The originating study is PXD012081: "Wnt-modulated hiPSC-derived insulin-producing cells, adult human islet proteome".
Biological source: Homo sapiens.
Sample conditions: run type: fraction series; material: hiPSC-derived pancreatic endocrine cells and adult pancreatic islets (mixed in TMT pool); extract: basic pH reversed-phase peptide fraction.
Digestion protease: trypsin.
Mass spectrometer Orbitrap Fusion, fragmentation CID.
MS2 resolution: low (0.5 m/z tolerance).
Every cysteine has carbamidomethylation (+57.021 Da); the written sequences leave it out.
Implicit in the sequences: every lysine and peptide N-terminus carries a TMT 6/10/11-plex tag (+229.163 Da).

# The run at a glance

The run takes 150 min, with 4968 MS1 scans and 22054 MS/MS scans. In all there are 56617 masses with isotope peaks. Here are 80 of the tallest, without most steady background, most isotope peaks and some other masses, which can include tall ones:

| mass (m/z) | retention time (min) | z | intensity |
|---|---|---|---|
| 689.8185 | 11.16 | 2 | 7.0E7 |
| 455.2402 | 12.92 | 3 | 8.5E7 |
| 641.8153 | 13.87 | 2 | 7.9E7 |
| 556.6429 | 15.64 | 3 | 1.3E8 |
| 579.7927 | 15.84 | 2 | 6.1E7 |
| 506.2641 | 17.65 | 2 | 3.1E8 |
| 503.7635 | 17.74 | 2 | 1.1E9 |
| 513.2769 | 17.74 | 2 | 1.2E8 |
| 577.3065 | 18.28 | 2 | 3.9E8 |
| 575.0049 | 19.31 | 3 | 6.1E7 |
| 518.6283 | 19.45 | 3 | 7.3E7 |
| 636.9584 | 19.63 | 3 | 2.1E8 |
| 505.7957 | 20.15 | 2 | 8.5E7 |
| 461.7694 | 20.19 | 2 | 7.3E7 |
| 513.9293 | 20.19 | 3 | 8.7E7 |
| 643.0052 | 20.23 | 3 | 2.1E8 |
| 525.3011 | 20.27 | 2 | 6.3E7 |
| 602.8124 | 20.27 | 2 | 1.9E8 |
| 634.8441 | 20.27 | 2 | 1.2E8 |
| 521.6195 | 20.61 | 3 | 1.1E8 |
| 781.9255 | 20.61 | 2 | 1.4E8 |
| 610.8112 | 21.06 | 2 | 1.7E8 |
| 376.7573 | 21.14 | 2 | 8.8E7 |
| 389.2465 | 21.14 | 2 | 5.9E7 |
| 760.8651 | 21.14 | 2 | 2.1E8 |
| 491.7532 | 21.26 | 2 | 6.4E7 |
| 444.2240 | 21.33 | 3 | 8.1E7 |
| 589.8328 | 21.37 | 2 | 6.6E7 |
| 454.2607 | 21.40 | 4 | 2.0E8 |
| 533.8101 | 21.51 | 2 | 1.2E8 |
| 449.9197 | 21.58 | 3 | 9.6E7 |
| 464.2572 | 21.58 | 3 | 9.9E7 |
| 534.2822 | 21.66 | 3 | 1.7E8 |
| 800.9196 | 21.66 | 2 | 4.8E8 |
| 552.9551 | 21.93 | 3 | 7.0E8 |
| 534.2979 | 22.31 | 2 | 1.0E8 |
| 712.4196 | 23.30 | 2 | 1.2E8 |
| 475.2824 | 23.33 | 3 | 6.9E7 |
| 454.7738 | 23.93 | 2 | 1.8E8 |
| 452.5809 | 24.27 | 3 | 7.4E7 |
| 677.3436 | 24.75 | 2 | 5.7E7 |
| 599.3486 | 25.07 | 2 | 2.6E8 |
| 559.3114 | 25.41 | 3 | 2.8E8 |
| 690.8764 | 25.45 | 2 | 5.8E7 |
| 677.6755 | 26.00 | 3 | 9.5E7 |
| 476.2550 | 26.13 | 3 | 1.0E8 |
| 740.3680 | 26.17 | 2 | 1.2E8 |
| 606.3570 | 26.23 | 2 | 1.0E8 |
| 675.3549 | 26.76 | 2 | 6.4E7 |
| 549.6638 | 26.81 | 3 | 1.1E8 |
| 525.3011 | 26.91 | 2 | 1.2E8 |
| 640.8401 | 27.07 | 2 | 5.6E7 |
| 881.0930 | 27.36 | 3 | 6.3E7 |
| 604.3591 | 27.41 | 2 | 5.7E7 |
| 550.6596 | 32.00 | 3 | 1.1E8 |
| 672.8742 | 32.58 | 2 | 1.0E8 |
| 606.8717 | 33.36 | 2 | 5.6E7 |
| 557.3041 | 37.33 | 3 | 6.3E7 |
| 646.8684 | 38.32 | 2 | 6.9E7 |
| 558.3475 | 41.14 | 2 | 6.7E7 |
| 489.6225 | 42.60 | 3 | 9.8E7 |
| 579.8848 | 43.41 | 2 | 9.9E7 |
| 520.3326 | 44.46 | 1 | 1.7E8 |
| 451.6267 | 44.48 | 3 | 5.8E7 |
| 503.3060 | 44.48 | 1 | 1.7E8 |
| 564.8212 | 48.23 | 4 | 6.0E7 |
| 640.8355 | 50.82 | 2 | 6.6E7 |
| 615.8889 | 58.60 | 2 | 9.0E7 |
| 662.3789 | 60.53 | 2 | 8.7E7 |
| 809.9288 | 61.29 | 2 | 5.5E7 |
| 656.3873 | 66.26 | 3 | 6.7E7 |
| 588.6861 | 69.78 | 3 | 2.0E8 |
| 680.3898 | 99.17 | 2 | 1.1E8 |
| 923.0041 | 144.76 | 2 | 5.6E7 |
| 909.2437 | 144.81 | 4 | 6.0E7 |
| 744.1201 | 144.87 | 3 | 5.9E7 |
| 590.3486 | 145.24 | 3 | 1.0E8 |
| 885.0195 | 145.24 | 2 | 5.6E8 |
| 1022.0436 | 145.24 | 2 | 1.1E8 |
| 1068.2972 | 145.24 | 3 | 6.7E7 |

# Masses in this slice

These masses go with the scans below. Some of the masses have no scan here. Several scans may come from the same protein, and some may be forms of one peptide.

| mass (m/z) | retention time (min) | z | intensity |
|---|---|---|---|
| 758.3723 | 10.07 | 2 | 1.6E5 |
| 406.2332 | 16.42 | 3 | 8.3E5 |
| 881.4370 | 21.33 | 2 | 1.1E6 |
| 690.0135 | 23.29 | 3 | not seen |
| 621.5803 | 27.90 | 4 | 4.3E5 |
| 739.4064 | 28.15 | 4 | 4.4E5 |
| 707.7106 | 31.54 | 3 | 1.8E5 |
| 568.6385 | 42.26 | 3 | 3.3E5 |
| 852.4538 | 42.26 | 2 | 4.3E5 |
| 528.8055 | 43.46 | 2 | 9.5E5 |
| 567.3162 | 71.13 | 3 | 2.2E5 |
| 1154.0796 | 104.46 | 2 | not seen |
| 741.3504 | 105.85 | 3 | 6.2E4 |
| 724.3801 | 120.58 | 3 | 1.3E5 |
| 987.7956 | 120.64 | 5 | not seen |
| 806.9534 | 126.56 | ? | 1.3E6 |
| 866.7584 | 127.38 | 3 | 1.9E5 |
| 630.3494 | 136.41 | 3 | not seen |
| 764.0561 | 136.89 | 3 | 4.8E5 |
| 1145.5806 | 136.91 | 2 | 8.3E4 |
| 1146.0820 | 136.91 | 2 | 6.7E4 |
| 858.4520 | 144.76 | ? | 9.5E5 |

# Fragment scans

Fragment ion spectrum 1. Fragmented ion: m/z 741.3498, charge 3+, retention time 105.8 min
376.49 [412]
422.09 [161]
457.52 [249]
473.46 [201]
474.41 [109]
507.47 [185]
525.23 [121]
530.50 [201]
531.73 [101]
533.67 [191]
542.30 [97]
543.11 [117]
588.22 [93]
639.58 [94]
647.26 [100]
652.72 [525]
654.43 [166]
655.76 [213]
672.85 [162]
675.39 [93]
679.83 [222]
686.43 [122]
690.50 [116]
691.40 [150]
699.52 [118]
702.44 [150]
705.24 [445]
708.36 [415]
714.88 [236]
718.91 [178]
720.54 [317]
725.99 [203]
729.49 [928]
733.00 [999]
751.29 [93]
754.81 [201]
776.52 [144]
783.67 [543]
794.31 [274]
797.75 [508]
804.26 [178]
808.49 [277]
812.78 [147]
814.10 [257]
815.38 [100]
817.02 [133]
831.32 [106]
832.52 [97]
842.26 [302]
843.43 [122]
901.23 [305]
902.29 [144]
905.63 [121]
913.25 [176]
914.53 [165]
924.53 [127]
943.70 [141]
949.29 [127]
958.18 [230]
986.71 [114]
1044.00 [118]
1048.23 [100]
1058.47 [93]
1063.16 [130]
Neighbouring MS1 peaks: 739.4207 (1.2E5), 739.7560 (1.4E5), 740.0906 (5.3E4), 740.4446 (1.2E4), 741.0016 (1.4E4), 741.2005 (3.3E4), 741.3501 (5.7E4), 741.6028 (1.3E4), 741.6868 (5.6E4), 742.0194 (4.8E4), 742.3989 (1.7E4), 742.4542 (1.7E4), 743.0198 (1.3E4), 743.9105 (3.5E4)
Top hit: EDPTAVACTFSCM(ox)MK
Confidence: 0.90
Next best: EDPTAVACTFSCMM(ox)K, probability 0.10
Positional isomers that this scan does not fully resolve.
Peak assignments (first sequence):
* 543.11 = a(3)
* 705.24 = b(11)++
* 814.10 = y(4)
* 842.26 = b(6)
* 843.43 = b(6) iso1
* 901.23 = y(5)
* 902.29 = y(5) iso1
* 913.25 = b(7)
* 1048.23 = y(6)

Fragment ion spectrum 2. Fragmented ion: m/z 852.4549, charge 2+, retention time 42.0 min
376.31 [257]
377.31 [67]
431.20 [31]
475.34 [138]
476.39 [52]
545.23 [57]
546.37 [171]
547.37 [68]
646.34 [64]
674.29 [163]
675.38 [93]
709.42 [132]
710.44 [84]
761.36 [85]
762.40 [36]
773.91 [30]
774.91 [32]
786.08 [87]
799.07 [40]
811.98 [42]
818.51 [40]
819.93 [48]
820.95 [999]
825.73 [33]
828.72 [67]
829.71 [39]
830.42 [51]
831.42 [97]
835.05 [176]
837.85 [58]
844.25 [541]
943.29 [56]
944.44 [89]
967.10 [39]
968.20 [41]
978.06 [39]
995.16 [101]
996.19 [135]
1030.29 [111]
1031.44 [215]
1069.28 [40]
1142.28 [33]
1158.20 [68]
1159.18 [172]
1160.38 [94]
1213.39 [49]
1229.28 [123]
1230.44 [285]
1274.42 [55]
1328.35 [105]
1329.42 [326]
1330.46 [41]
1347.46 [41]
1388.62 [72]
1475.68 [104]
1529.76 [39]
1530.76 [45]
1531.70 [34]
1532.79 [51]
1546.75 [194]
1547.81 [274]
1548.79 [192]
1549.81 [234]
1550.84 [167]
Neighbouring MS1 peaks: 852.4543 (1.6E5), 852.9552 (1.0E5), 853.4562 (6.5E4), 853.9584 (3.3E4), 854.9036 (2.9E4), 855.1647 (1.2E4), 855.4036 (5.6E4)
Top hit: SNNESSFYAVK
Confidence: 0.99
Next best: -
Peak assignments:
* 376.31 = y(1)
* 377.31 = y(1) iso1
* 431.20 = b(2)
* 475.34 = y(2)
* 476.39 = y(2) iso1
* 545.23 = b(3)
* 546.37 = y(3)
* 547.37 = y(3) iso1
* 646.34 = a(4)
* 674.29 = b(4)
* 675.38 = b(4) iso1
* 709.42 = y(4)
* 761.36 = b(5)
* 762.40 = b(5) iso1
* 830.42 = b(6)-H2O
* 844.25 = parent-NH3++
* 943.29 = y(6)
* 995.16 = b(7)
* 1030.29 = y(7)
* 1158.20 = b(8)
* 1229.28 = b(9)
* 1328.35 = b(10)

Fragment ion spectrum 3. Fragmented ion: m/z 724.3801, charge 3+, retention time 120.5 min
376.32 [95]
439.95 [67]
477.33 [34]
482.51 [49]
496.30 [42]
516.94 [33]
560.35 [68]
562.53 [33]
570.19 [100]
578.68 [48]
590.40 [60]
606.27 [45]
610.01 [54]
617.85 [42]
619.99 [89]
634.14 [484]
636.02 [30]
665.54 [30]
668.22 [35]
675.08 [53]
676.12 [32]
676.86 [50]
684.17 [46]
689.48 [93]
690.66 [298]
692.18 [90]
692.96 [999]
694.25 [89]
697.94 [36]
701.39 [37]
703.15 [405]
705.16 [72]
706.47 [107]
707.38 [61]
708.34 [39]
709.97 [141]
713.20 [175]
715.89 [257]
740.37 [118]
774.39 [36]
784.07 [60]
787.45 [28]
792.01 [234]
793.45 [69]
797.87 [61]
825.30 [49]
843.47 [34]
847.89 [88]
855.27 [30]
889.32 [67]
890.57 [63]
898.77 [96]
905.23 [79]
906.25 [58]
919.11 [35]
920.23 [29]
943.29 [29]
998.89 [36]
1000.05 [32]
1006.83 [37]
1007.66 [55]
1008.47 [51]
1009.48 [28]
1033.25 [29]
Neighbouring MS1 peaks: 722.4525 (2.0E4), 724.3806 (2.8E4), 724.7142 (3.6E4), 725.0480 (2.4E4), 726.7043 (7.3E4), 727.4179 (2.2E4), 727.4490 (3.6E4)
Top hit: RGQFCIFQLVSTESNR
Confidence: 0.99
Next best: -
Peak assignments:
* 570.19 = b(7)++
* 634.14 = b(8)++
* 675.08 = y(6)-H2O
* 690.66 = b(9)++
* 692.96 = y(6)
* 740.37 = b(10)++
* 792.01 = y(7)
* 898.77 = b(13)++
* 905.23 = y(8)
* 906.25 = y(8) iso1
* 1033.25 = y(9)

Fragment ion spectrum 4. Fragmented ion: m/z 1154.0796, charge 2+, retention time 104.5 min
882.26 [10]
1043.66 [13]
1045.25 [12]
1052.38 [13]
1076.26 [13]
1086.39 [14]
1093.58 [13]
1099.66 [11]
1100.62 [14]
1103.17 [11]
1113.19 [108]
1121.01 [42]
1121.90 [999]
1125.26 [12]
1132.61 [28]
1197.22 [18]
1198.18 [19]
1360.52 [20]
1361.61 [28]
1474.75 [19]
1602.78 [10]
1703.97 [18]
Top hit: M(ox)NLTQLYGSNTAGYIVCR picked at isotope +1
Confidence: 0.50
Next best: M(ox)NLTQLYGSN(deam)TAGYIVCR, probability 0.10; EITDNM(ox)SNGGPQLIFNGRV, probability 0.05
Peak assignments (first sequence):
* 1360.52 = y(12)

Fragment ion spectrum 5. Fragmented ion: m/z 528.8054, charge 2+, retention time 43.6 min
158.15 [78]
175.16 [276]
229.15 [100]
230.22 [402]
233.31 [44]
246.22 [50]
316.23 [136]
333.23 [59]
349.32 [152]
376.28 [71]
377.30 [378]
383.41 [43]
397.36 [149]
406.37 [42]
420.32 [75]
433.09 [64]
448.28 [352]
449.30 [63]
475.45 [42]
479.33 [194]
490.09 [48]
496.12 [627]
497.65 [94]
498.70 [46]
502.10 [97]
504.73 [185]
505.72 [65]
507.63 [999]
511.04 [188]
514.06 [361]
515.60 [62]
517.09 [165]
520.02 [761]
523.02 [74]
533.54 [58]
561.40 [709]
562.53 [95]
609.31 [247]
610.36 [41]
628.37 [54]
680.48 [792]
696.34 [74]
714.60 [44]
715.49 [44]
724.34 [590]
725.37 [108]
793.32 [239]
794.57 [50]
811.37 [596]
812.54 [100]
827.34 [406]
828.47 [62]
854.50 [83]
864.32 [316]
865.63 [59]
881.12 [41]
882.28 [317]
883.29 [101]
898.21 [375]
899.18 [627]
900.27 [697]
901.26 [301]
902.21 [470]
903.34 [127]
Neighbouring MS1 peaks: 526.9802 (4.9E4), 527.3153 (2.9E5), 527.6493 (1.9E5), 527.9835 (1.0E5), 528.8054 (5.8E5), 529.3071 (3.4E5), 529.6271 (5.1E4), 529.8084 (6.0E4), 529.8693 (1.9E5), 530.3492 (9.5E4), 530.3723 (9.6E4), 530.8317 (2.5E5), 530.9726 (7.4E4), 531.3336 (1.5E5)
Top hit: FAIYSAR
Confidence: 0.99
Next best: -
Peak assignments:
* 158.15 = y(1)-NH3
* 175.16 = y(1)
* 229.15 = y(2)-NH3
* 246.22 = y(2)
* 316.23 = y(3)-NH3
* 333.23 = y(3)
* 349.32 = a(1)
* 377.30 = b(1)
* 420.32 = a(2)
* 448.28 = b(2)
* 449.30 = b(2) iso1
* 479.33 = y(4)-NH3
* 496.12 = y(4)
* 520.02 = parent-H2O++
* 533.54 = a(3)
* 561.40 = b(3)
* 562.53 = b(3) iso1
* 609.31 = y(5)
* 610.36 = y(5) iso1
* 680.48 = y(6)
* 724.34 = b(4)
* 725.37 = b(4) iso1
* 793.32 = b(5)-H2O
* 811.37 = b(5)
* 812.54 = b(5) iso1
* 854.50 = a(6)

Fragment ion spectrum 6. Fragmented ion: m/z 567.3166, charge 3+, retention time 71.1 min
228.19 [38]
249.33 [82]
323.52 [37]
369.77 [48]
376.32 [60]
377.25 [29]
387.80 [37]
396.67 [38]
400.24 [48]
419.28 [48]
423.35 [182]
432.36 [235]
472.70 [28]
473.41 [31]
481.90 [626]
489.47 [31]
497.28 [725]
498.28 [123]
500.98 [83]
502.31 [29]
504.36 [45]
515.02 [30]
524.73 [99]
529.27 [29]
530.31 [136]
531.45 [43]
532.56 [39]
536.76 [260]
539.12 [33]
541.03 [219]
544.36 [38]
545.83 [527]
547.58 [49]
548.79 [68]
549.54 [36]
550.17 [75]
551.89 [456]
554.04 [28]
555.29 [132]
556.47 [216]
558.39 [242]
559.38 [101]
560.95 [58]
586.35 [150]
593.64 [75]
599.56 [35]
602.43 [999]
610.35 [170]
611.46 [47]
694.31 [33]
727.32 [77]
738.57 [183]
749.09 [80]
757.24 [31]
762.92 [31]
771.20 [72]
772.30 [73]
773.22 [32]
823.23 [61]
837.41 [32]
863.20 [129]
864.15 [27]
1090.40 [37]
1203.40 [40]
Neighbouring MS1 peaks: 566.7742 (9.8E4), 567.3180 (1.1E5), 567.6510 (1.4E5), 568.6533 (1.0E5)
Top hit: FADQTAVQLPPQR
Confidence: 0.99
Next best: -
Peak assignments:
* 249.33 = y(4)++
* 369.77 = y(6)++
* 400.24 = y(3)
* 419.28 = y(7)++
* 423.35 = b(6)-H2O++
* 432.36 = b(6)++
* 481.90 = b(7)++
* 497.28 = y(4)
* 498.28 = y(4) iso1
* 536.76 = b(8)-H2O++
* 545.83 = b(8)++
* 602.43 = b(9)++
* 610.35 = y(5)
* 611.46 = y(5) iso1
* 738.57 = y(6)
* 837.41 = y(7)
* 863.20 = b(6)
* 864.15 = b(6) iso1

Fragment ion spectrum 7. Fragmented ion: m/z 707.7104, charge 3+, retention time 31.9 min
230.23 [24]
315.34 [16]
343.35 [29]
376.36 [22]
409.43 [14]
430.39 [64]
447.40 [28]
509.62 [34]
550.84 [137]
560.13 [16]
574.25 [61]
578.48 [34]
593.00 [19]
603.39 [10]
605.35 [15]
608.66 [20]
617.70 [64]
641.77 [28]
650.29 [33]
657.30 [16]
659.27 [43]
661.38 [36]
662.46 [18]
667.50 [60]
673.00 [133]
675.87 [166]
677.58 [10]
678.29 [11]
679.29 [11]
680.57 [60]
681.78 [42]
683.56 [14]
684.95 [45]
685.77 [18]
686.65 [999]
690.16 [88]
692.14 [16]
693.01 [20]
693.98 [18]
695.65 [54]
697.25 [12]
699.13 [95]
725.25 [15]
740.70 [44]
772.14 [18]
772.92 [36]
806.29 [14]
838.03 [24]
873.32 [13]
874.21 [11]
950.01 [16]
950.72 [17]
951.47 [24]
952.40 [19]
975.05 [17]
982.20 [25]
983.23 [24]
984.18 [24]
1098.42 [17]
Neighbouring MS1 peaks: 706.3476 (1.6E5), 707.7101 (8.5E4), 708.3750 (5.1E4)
Top hit: TKEAEESYM(ox)MAK
Confidence: 0.95
Next best: -
Peak assignments:
* 376.36 = y(1)
* 447.40 = y(2)
* 578.48 = y(3)
* 690.16 = b(8)-H2O++
* 699.13 = b(8)++
* 838.03 = b(10)++

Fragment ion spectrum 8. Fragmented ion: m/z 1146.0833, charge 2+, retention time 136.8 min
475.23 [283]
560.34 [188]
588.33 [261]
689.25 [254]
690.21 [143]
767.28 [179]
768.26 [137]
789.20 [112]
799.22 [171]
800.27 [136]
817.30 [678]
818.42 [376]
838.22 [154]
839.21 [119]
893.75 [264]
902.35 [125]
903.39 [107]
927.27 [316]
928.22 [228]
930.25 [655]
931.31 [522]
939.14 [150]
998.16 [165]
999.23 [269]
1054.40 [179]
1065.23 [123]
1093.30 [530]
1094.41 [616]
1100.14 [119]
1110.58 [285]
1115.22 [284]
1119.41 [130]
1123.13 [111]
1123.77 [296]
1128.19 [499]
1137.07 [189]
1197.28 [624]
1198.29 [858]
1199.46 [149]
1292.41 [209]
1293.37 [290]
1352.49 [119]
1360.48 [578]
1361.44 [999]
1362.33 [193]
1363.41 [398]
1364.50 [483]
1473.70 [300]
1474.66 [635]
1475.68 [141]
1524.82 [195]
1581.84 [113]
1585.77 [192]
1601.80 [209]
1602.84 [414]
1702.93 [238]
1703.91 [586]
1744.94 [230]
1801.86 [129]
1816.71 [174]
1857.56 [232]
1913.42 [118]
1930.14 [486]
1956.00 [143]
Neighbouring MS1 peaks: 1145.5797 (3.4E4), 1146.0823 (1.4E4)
Top hit: MNLTQLYGSNTAGYIVCR picked at isotope +1
Confidence: 0.60
Next best: MNLTQLYGSN(deam)TAGYIVCR, probability 0.35
Deamidation and a 13C precursor both add about 1 Da.
Peak assignments (first sequence):
* 475.23 = b(2)
* 560.34 = a(3)
* 588.33 = b(3)
* 689.25 = b(4)
* 690.21 = b(4) iso1
* 767.28 = y(6)
* 789.20 = a(5)
* 799.22 = b(5)-H2O
* 817.30 = b(5)
* 818.42 = b(5) iso1
* 838.22 = y(7)
* 902.35 = a(6)
* 930.25 = b(6)
* 939.14 = y(8)
* 1093.30 = b(7)
* 1197.28 = y(11)
* 1360.48 = y(12)
* 1473.70 = y(13)
* 1601.80 = y(14)
* 1702.93 = y(15)
* 1930.14 = y(17)
* 1956.00 = b(16)

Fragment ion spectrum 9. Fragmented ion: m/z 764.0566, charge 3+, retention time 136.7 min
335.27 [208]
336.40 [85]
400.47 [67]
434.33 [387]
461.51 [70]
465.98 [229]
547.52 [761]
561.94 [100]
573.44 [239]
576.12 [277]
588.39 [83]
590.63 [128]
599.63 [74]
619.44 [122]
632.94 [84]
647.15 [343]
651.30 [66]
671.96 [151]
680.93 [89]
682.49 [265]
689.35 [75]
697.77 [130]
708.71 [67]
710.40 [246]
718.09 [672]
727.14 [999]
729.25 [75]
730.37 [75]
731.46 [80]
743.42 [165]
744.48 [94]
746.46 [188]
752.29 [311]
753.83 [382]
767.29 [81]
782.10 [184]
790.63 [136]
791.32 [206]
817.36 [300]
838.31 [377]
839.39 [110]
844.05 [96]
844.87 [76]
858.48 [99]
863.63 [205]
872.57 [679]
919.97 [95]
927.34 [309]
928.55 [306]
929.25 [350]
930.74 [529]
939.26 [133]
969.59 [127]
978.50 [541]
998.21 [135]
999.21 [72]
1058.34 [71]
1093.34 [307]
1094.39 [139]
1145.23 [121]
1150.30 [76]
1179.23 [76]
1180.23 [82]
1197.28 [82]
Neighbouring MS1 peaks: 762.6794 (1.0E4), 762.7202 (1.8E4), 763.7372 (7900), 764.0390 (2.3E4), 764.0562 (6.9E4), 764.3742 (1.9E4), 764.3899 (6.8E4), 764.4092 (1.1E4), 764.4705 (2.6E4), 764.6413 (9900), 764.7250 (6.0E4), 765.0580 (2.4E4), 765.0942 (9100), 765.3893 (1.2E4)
Top hit: MNLTQLYGSNTAGYIVCR
Confidence: 0.99
Next best: -
Peak assignments:
* 335.27 = y(2)
* 434.33 = y(3)
* 547.52 = y(4)
* 561.94 = y(10)-H2O++
* 588.39 = b(3)
* 599.63 = y(11)++
* 619.44 = b(9)++
* 680.93 = y(12)++
* 689.35 = b(4)
* 710.40 = y(5)
* 718.09 = b(11)-H2O++
* 727.14 = b(11)++
* 767.29 = y(6)
* 782.10 = b(13)-H2O++
* 791.32 = b(13)++
* 817.36 = b(5)
* 838.31 = y(7)
* 839.39 = y(7) iso1
* 863.63 = b(14)-H2O++
* 872.57 = b(14)++
* 929.25 = b(15)++
* 930.74 = b(6)
* 969.59 = b(16)-H2O++
* 978.50 = b(16)++

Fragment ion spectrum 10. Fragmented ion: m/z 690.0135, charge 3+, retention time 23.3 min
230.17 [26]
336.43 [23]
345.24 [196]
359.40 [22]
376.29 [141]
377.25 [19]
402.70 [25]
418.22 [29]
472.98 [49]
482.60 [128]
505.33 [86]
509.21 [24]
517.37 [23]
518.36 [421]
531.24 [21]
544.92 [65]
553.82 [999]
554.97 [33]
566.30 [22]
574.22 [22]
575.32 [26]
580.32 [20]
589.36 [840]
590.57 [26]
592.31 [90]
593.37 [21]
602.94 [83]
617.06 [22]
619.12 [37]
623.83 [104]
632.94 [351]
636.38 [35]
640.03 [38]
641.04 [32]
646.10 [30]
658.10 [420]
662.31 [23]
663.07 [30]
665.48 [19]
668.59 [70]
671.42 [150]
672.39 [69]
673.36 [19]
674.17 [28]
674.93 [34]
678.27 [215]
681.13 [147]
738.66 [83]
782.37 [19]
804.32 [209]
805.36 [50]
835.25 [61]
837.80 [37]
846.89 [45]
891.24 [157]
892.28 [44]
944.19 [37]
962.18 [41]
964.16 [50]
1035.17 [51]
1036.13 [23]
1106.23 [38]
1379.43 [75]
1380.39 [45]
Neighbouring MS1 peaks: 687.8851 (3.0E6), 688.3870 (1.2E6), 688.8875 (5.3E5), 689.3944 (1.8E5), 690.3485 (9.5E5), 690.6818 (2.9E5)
Top hit: SQM(ox)SGVEAAASDPSEK
Confidence: 0.99
Next best: -
Peak assignments:
* 345.24 = y(4)++
* 376.29 = y(1)
* 377.25 = y(1) iso1
* 402.70 = y(5)++
* 482.60 = b(7)++
* 505.33 = y(2)
* 517.37 = y(8)++
* 518.36 = b(8)++
* 553.82 = b(9)++
* 589.36 = b(10)++
* 592.31 = y(3) or b(3)
* 623.83 = b(11)-H2O++
* 632.94 = b(11)++
* 658.10 = y(11)-H2O++ or y(11)-NH3++
* 671.42 = y(4)-H2O
* 672.39 = y(4)-H2O iso1
* 681.13 = b(12)-H2O++
* 738.66 = b(13)++ or y(13)++
* 804.32 = y(5)
* 805.36 = y(5) iso1
* 835.25 = b(6)
* 837.80 = b(15)-H2O++
* 846.89 = b(15)++
* 891.24 = y(6)
* 892.28 = y(6) iso1
* 964.16 = b(7)
* 1379.43 = b(12)
* 1380.39 = b(12) iso1

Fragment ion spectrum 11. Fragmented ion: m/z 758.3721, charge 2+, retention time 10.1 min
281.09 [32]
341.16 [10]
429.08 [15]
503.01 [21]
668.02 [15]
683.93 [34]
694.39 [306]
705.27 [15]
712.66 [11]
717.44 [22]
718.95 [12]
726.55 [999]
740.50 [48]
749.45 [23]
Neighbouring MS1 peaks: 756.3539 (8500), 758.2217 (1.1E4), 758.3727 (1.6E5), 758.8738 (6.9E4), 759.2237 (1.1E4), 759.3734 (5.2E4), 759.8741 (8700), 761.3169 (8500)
Top hit: AM(ox)QECM(ox)QK
Confidence: 0.60
Next best: -
Peak assignments:
* 705.27 = b(4)
* 749.45 = parent-H2O++

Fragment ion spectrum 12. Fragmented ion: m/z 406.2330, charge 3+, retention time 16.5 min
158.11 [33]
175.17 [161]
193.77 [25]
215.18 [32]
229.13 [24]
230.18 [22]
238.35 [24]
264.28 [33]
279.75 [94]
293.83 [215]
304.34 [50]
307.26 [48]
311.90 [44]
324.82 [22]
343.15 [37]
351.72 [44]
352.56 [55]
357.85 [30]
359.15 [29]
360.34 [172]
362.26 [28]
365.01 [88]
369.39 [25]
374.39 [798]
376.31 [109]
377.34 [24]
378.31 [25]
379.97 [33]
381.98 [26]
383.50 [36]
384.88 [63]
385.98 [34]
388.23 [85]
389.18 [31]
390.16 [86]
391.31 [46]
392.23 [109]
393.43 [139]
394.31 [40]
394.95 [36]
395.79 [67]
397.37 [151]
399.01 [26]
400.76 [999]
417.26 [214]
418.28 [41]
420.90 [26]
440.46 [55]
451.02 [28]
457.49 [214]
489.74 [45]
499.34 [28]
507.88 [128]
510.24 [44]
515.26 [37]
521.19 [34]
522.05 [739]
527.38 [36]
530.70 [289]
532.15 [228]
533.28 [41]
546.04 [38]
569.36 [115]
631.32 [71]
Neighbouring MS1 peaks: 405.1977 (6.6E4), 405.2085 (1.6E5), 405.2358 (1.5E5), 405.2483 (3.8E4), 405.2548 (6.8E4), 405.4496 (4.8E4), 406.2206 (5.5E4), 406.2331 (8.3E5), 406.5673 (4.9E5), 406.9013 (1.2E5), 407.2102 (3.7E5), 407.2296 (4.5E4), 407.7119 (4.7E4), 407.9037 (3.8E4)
Top hit: RAEVDLER
Confidence: 0.99
Next best: -
Peak assignments:
* 175.17 = y(1)
* 293.83 = b(3)++
* 400.76 = b(5)++
* 417.26 = y(3)
* 418.28 = y(3) iso1
* 457.49 = b(6)++
* 522.05 = b(7)++
* 532.15 = y(4)
* 533.28 = y(4) iso1
* 569.36 = b(3)-NH3
* 631.32 = y(5)

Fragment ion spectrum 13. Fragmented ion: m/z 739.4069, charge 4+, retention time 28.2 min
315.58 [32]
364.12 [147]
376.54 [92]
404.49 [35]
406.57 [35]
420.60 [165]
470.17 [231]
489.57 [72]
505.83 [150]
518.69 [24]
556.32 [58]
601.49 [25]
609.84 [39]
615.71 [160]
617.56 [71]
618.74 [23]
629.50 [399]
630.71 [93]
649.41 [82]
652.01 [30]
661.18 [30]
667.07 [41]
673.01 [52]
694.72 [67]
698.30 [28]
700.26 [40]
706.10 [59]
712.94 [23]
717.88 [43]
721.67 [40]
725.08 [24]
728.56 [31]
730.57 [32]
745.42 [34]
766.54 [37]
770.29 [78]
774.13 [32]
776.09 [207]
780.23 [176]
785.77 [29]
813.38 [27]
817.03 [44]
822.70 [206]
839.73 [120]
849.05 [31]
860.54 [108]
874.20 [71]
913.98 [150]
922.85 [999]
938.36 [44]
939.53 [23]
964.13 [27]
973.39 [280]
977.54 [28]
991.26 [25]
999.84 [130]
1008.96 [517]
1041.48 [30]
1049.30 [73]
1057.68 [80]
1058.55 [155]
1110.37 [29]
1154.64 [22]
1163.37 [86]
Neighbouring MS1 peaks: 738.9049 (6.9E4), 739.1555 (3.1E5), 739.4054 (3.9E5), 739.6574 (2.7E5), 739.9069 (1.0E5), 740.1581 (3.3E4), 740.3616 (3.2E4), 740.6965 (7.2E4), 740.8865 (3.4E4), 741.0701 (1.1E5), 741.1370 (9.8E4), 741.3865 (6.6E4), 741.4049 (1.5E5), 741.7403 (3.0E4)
Top hit: SSPQPLVATPSQHHQQQQQQIK picked at isotope +1
Confidence: 0.50
Next best: SSPQPLVATPSQHHQQ(deam)QQQQIK, probability 0.20; SSPQPLVATPSQHHQ(deam)QQQQQIK, probability 0.20
Deamidation and a 13C precursor both add about 1 Da.
Peak assignments (first sequence):
* 364.12 = b(5)++
* 376.54 = y(1)
* 404.49 = b(2)
* 420.60 = b(6)++
* 470.17 = b(7)++
* 489.57 = y(2)
* 615.71 = y(13)+++
* 617.56 = y(3)
* 618.74 = y(3) iso1
* 629.50 = b(4)
* 649.41 = y(14)+++
* 776.09 = y(18)+++
* 780.23 = b(19)+++
* 822.70 = b(6)-NH3 or b(20)+++
* 839.73 = b(6)
* 860.54 = b(21)+++
* 922.85 = y(13)++
* 973.39 = y(14)++
* 999.84 = y(15)-H2O++
* 1008.96 = y(15)++
* 1058.55 = y(16)++
* 1163.37 = y(18)++

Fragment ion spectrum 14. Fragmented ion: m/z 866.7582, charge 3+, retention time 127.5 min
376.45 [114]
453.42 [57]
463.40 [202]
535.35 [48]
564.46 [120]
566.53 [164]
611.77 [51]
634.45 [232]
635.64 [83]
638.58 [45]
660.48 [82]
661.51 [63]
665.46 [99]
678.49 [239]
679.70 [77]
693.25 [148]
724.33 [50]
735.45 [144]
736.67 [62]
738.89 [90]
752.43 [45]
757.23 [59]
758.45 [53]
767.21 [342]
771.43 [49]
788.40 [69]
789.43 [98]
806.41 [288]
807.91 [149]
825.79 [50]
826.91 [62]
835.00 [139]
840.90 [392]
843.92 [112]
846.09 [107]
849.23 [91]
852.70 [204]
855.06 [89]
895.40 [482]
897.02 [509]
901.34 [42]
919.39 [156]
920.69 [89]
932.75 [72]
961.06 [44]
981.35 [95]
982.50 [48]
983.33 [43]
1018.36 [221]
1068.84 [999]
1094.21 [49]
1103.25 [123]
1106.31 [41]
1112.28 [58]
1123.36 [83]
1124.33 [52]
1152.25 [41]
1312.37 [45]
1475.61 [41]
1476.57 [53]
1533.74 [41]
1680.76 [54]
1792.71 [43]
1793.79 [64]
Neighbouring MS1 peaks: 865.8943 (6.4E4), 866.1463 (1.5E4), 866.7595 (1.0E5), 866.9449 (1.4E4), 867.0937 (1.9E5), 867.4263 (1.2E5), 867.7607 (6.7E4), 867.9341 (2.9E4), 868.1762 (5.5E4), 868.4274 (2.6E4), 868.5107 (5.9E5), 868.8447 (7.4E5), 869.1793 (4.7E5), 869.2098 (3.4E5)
Top hit: ASFVTCPCCYGFIQNTSK
Confidence: 0.99
Next best: -
Peak assignments:
* 376.45 = y(1)
* 463.40 = y(2)
* 535.35 = b(3)
* 564.46 = y(3)
* 634.45 = b(4)
* 635.64 = b(4) iso1
* 660.48 = y(4)-H2O
* 678.49 = y(4)
* 735.45 = b(5)
* 767.21 = b(11)++
* 789.43 = y(5)-NH3
* 806.41 = y(5)
* 852.70 = y(12)++
* 895.40 = b(6)
* 897.02 = b(13)++
* 932.75 = y(13)++
* 961.06 = b(14)++
* 1018.36 = b(15)++
* 1068.84 = b(16)++
* 1103.25 = b(17)-H2O++
* 1106.31 = y(16)++
* 1112.28 = b(17)++
* 1475.61 = b(10)

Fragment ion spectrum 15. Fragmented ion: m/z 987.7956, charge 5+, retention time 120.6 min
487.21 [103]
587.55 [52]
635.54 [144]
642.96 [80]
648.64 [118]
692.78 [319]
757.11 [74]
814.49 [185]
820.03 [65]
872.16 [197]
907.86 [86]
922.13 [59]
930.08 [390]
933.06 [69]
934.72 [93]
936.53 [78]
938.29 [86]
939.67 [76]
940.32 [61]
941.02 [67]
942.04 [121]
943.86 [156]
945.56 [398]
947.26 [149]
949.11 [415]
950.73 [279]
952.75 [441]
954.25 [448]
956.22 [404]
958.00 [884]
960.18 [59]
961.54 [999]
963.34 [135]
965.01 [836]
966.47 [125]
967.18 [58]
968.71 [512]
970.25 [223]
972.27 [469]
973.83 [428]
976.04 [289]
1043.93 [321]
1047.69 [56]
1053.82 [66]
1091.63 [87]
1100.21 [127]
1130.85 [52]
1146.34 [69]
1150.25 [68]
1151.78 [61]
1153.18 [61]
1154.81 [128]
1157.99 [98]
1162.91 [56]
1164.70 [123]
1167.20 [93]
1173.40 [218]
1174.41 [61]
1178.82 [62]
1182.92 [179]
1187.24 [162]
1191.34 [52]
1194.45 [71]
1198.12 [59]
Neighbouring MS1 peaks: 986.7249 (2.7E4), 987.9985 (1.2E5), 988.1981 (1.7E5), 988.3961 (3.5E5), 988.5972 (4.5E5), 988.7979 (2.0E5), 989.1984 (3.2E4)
Top hit: no peptide assigned

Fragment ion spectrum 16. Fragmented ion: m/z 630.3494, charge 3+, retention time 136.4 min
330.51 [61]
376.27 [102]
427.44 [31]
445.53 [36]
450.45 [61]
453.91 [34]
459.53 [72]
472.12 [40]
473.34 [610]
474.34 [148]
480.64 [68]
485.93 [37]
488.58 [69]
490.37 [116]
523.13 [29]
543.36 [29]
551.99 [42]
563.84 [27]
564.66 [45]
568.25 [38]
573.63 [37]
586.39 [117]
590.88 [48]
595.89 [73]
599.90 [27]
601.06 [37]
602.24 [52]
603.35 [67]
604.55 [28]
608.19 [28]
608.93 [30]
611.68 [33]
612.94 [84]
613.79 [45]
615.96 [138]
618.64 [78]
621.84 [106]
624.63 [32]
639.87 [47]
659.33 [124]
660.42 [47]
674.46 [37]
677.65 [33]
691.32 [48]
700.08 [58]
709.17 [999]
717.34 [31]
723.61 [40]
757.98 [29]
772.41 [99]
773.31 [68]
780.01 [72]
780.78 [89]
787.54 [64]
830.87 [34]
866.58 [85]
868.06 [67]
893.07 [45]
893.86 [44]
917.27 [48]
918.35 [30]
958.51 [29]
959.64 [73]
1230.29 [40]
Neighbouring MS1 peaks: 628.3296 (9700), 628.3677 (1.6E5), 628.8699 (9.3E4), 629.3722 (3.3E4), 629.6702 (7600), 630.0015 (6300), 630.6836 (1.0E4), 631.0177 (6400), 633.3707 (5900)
Top hit: DVWSSIQGQWPK
Confidence: 0.99
Next best: -
Peak assignments:
* 376.27 = y(1)
* 473.34 = y(2)
* 474.34 = y(2) iso1
* 615.96 = b(9)++
* 621.84 = y(9)-NH3++ or y(9)-H2O++
* 659.33 = y(3)
* 660.42 = y(3) iso1
* 709.17 = b(10)++
* 717.34 = b(4)
* 723.61 = y(10)++
* 787.54 = y(4)

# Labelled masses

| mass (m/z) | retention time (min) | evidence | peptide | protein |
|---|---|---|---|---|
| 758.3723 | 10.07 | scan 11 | AM(ox)QECM(ox)QK (uncertain) | CHCHD4, if the peptide is right |
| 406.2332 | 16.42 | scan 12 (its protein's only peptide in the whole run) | RAEVDLER | CXXC1 (or a close relative) (rests on one peptide) |
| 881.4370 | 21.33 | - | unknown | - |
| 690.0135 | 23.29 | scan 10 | SQM(ox)SGVEAAASDPSEK | FKBP15 |
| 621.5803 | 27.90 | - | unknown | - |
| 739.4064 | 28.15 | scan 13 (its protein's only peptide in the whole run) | SSPQPLVATPSQHHQQQQQQIK picked at isotope +1 (uncertain) | CXXC1 (rests on one peptide) |
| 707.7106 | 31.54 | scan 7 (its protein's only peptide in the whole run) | TKEAEESYM(ox)MAK | TMTC3 (rests on one peptide) |
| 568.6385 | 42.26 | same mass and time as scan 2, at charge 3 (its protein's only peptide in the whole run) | SNNESSFYAVK | PRPF39 (rests on one peptide) |
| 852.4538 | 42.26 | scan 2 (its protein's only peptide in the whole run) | SNNESSFYAVK | PRPF39 (rests on one peptide) |
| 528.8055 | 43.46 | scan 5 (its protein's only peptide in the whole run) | FAIYSAR | XPC (rests on one peptide) |
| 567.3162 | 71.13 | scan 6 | FADQTAVQLPPQR | GSTCD |
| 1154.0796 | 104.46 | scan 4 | M(ox)NLTQLYGSNTAGYIVCR picked at isotope +1 (uncertain) | NUP160, if the peptide is right |
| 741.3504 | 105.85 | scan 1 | EDPTAVACTFSCM(ox)MK (site uncertain) | COPG1 |
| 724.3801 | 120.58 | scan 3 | RGQFCIFQLVSTESNR | NUP160 |
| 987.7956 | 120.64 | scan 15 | unknown | - |
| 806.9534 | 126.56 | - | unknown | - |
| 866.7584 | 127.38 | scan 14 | ASFVTCPCCYGFIQNTSK | GSTCD |
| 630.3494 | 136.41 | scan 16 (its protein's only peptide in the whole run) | DVWSSIQGQWPK | ARID4B (rests on one peptide) |
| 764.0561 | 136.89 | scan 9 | MNLTQLYGSNTAGYIVCR | NUP160 |
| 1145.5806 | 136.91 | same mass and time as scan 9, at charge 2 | MNLTQLYGSNTAGYIVCR | NUP160 |
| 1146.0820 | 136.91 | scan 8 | MNLTQLYGSNTAGYIVCR picked at isotope +1 (uncertain) | NUP160 |
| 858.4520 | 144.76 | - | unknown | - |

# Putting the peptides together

- Scans 3, 8 and 9: 2 peptides of Nuclear pore complex protein Nup160 (NUP160, Q12769). These scans cover residues 365-380 and 701-718 of its 1436 residues. Scan 4 may belong here too.
- Scans 6 and 14: 2 peptides of Glutathione S-transferase C-terminal domain-containing protein (GSTCD, Q8NEC7). These scans cover residues 532-549 and 573-585 of its 633 residues.
- Scans 12 and 13: 2 peptides of CXXC-type zinc finger protein 1 (CXXC1, Q9P0U4). These scans cover residues 142-163 and 598-605 of its 656 residues. 1 of the peptides could also come from a close relative.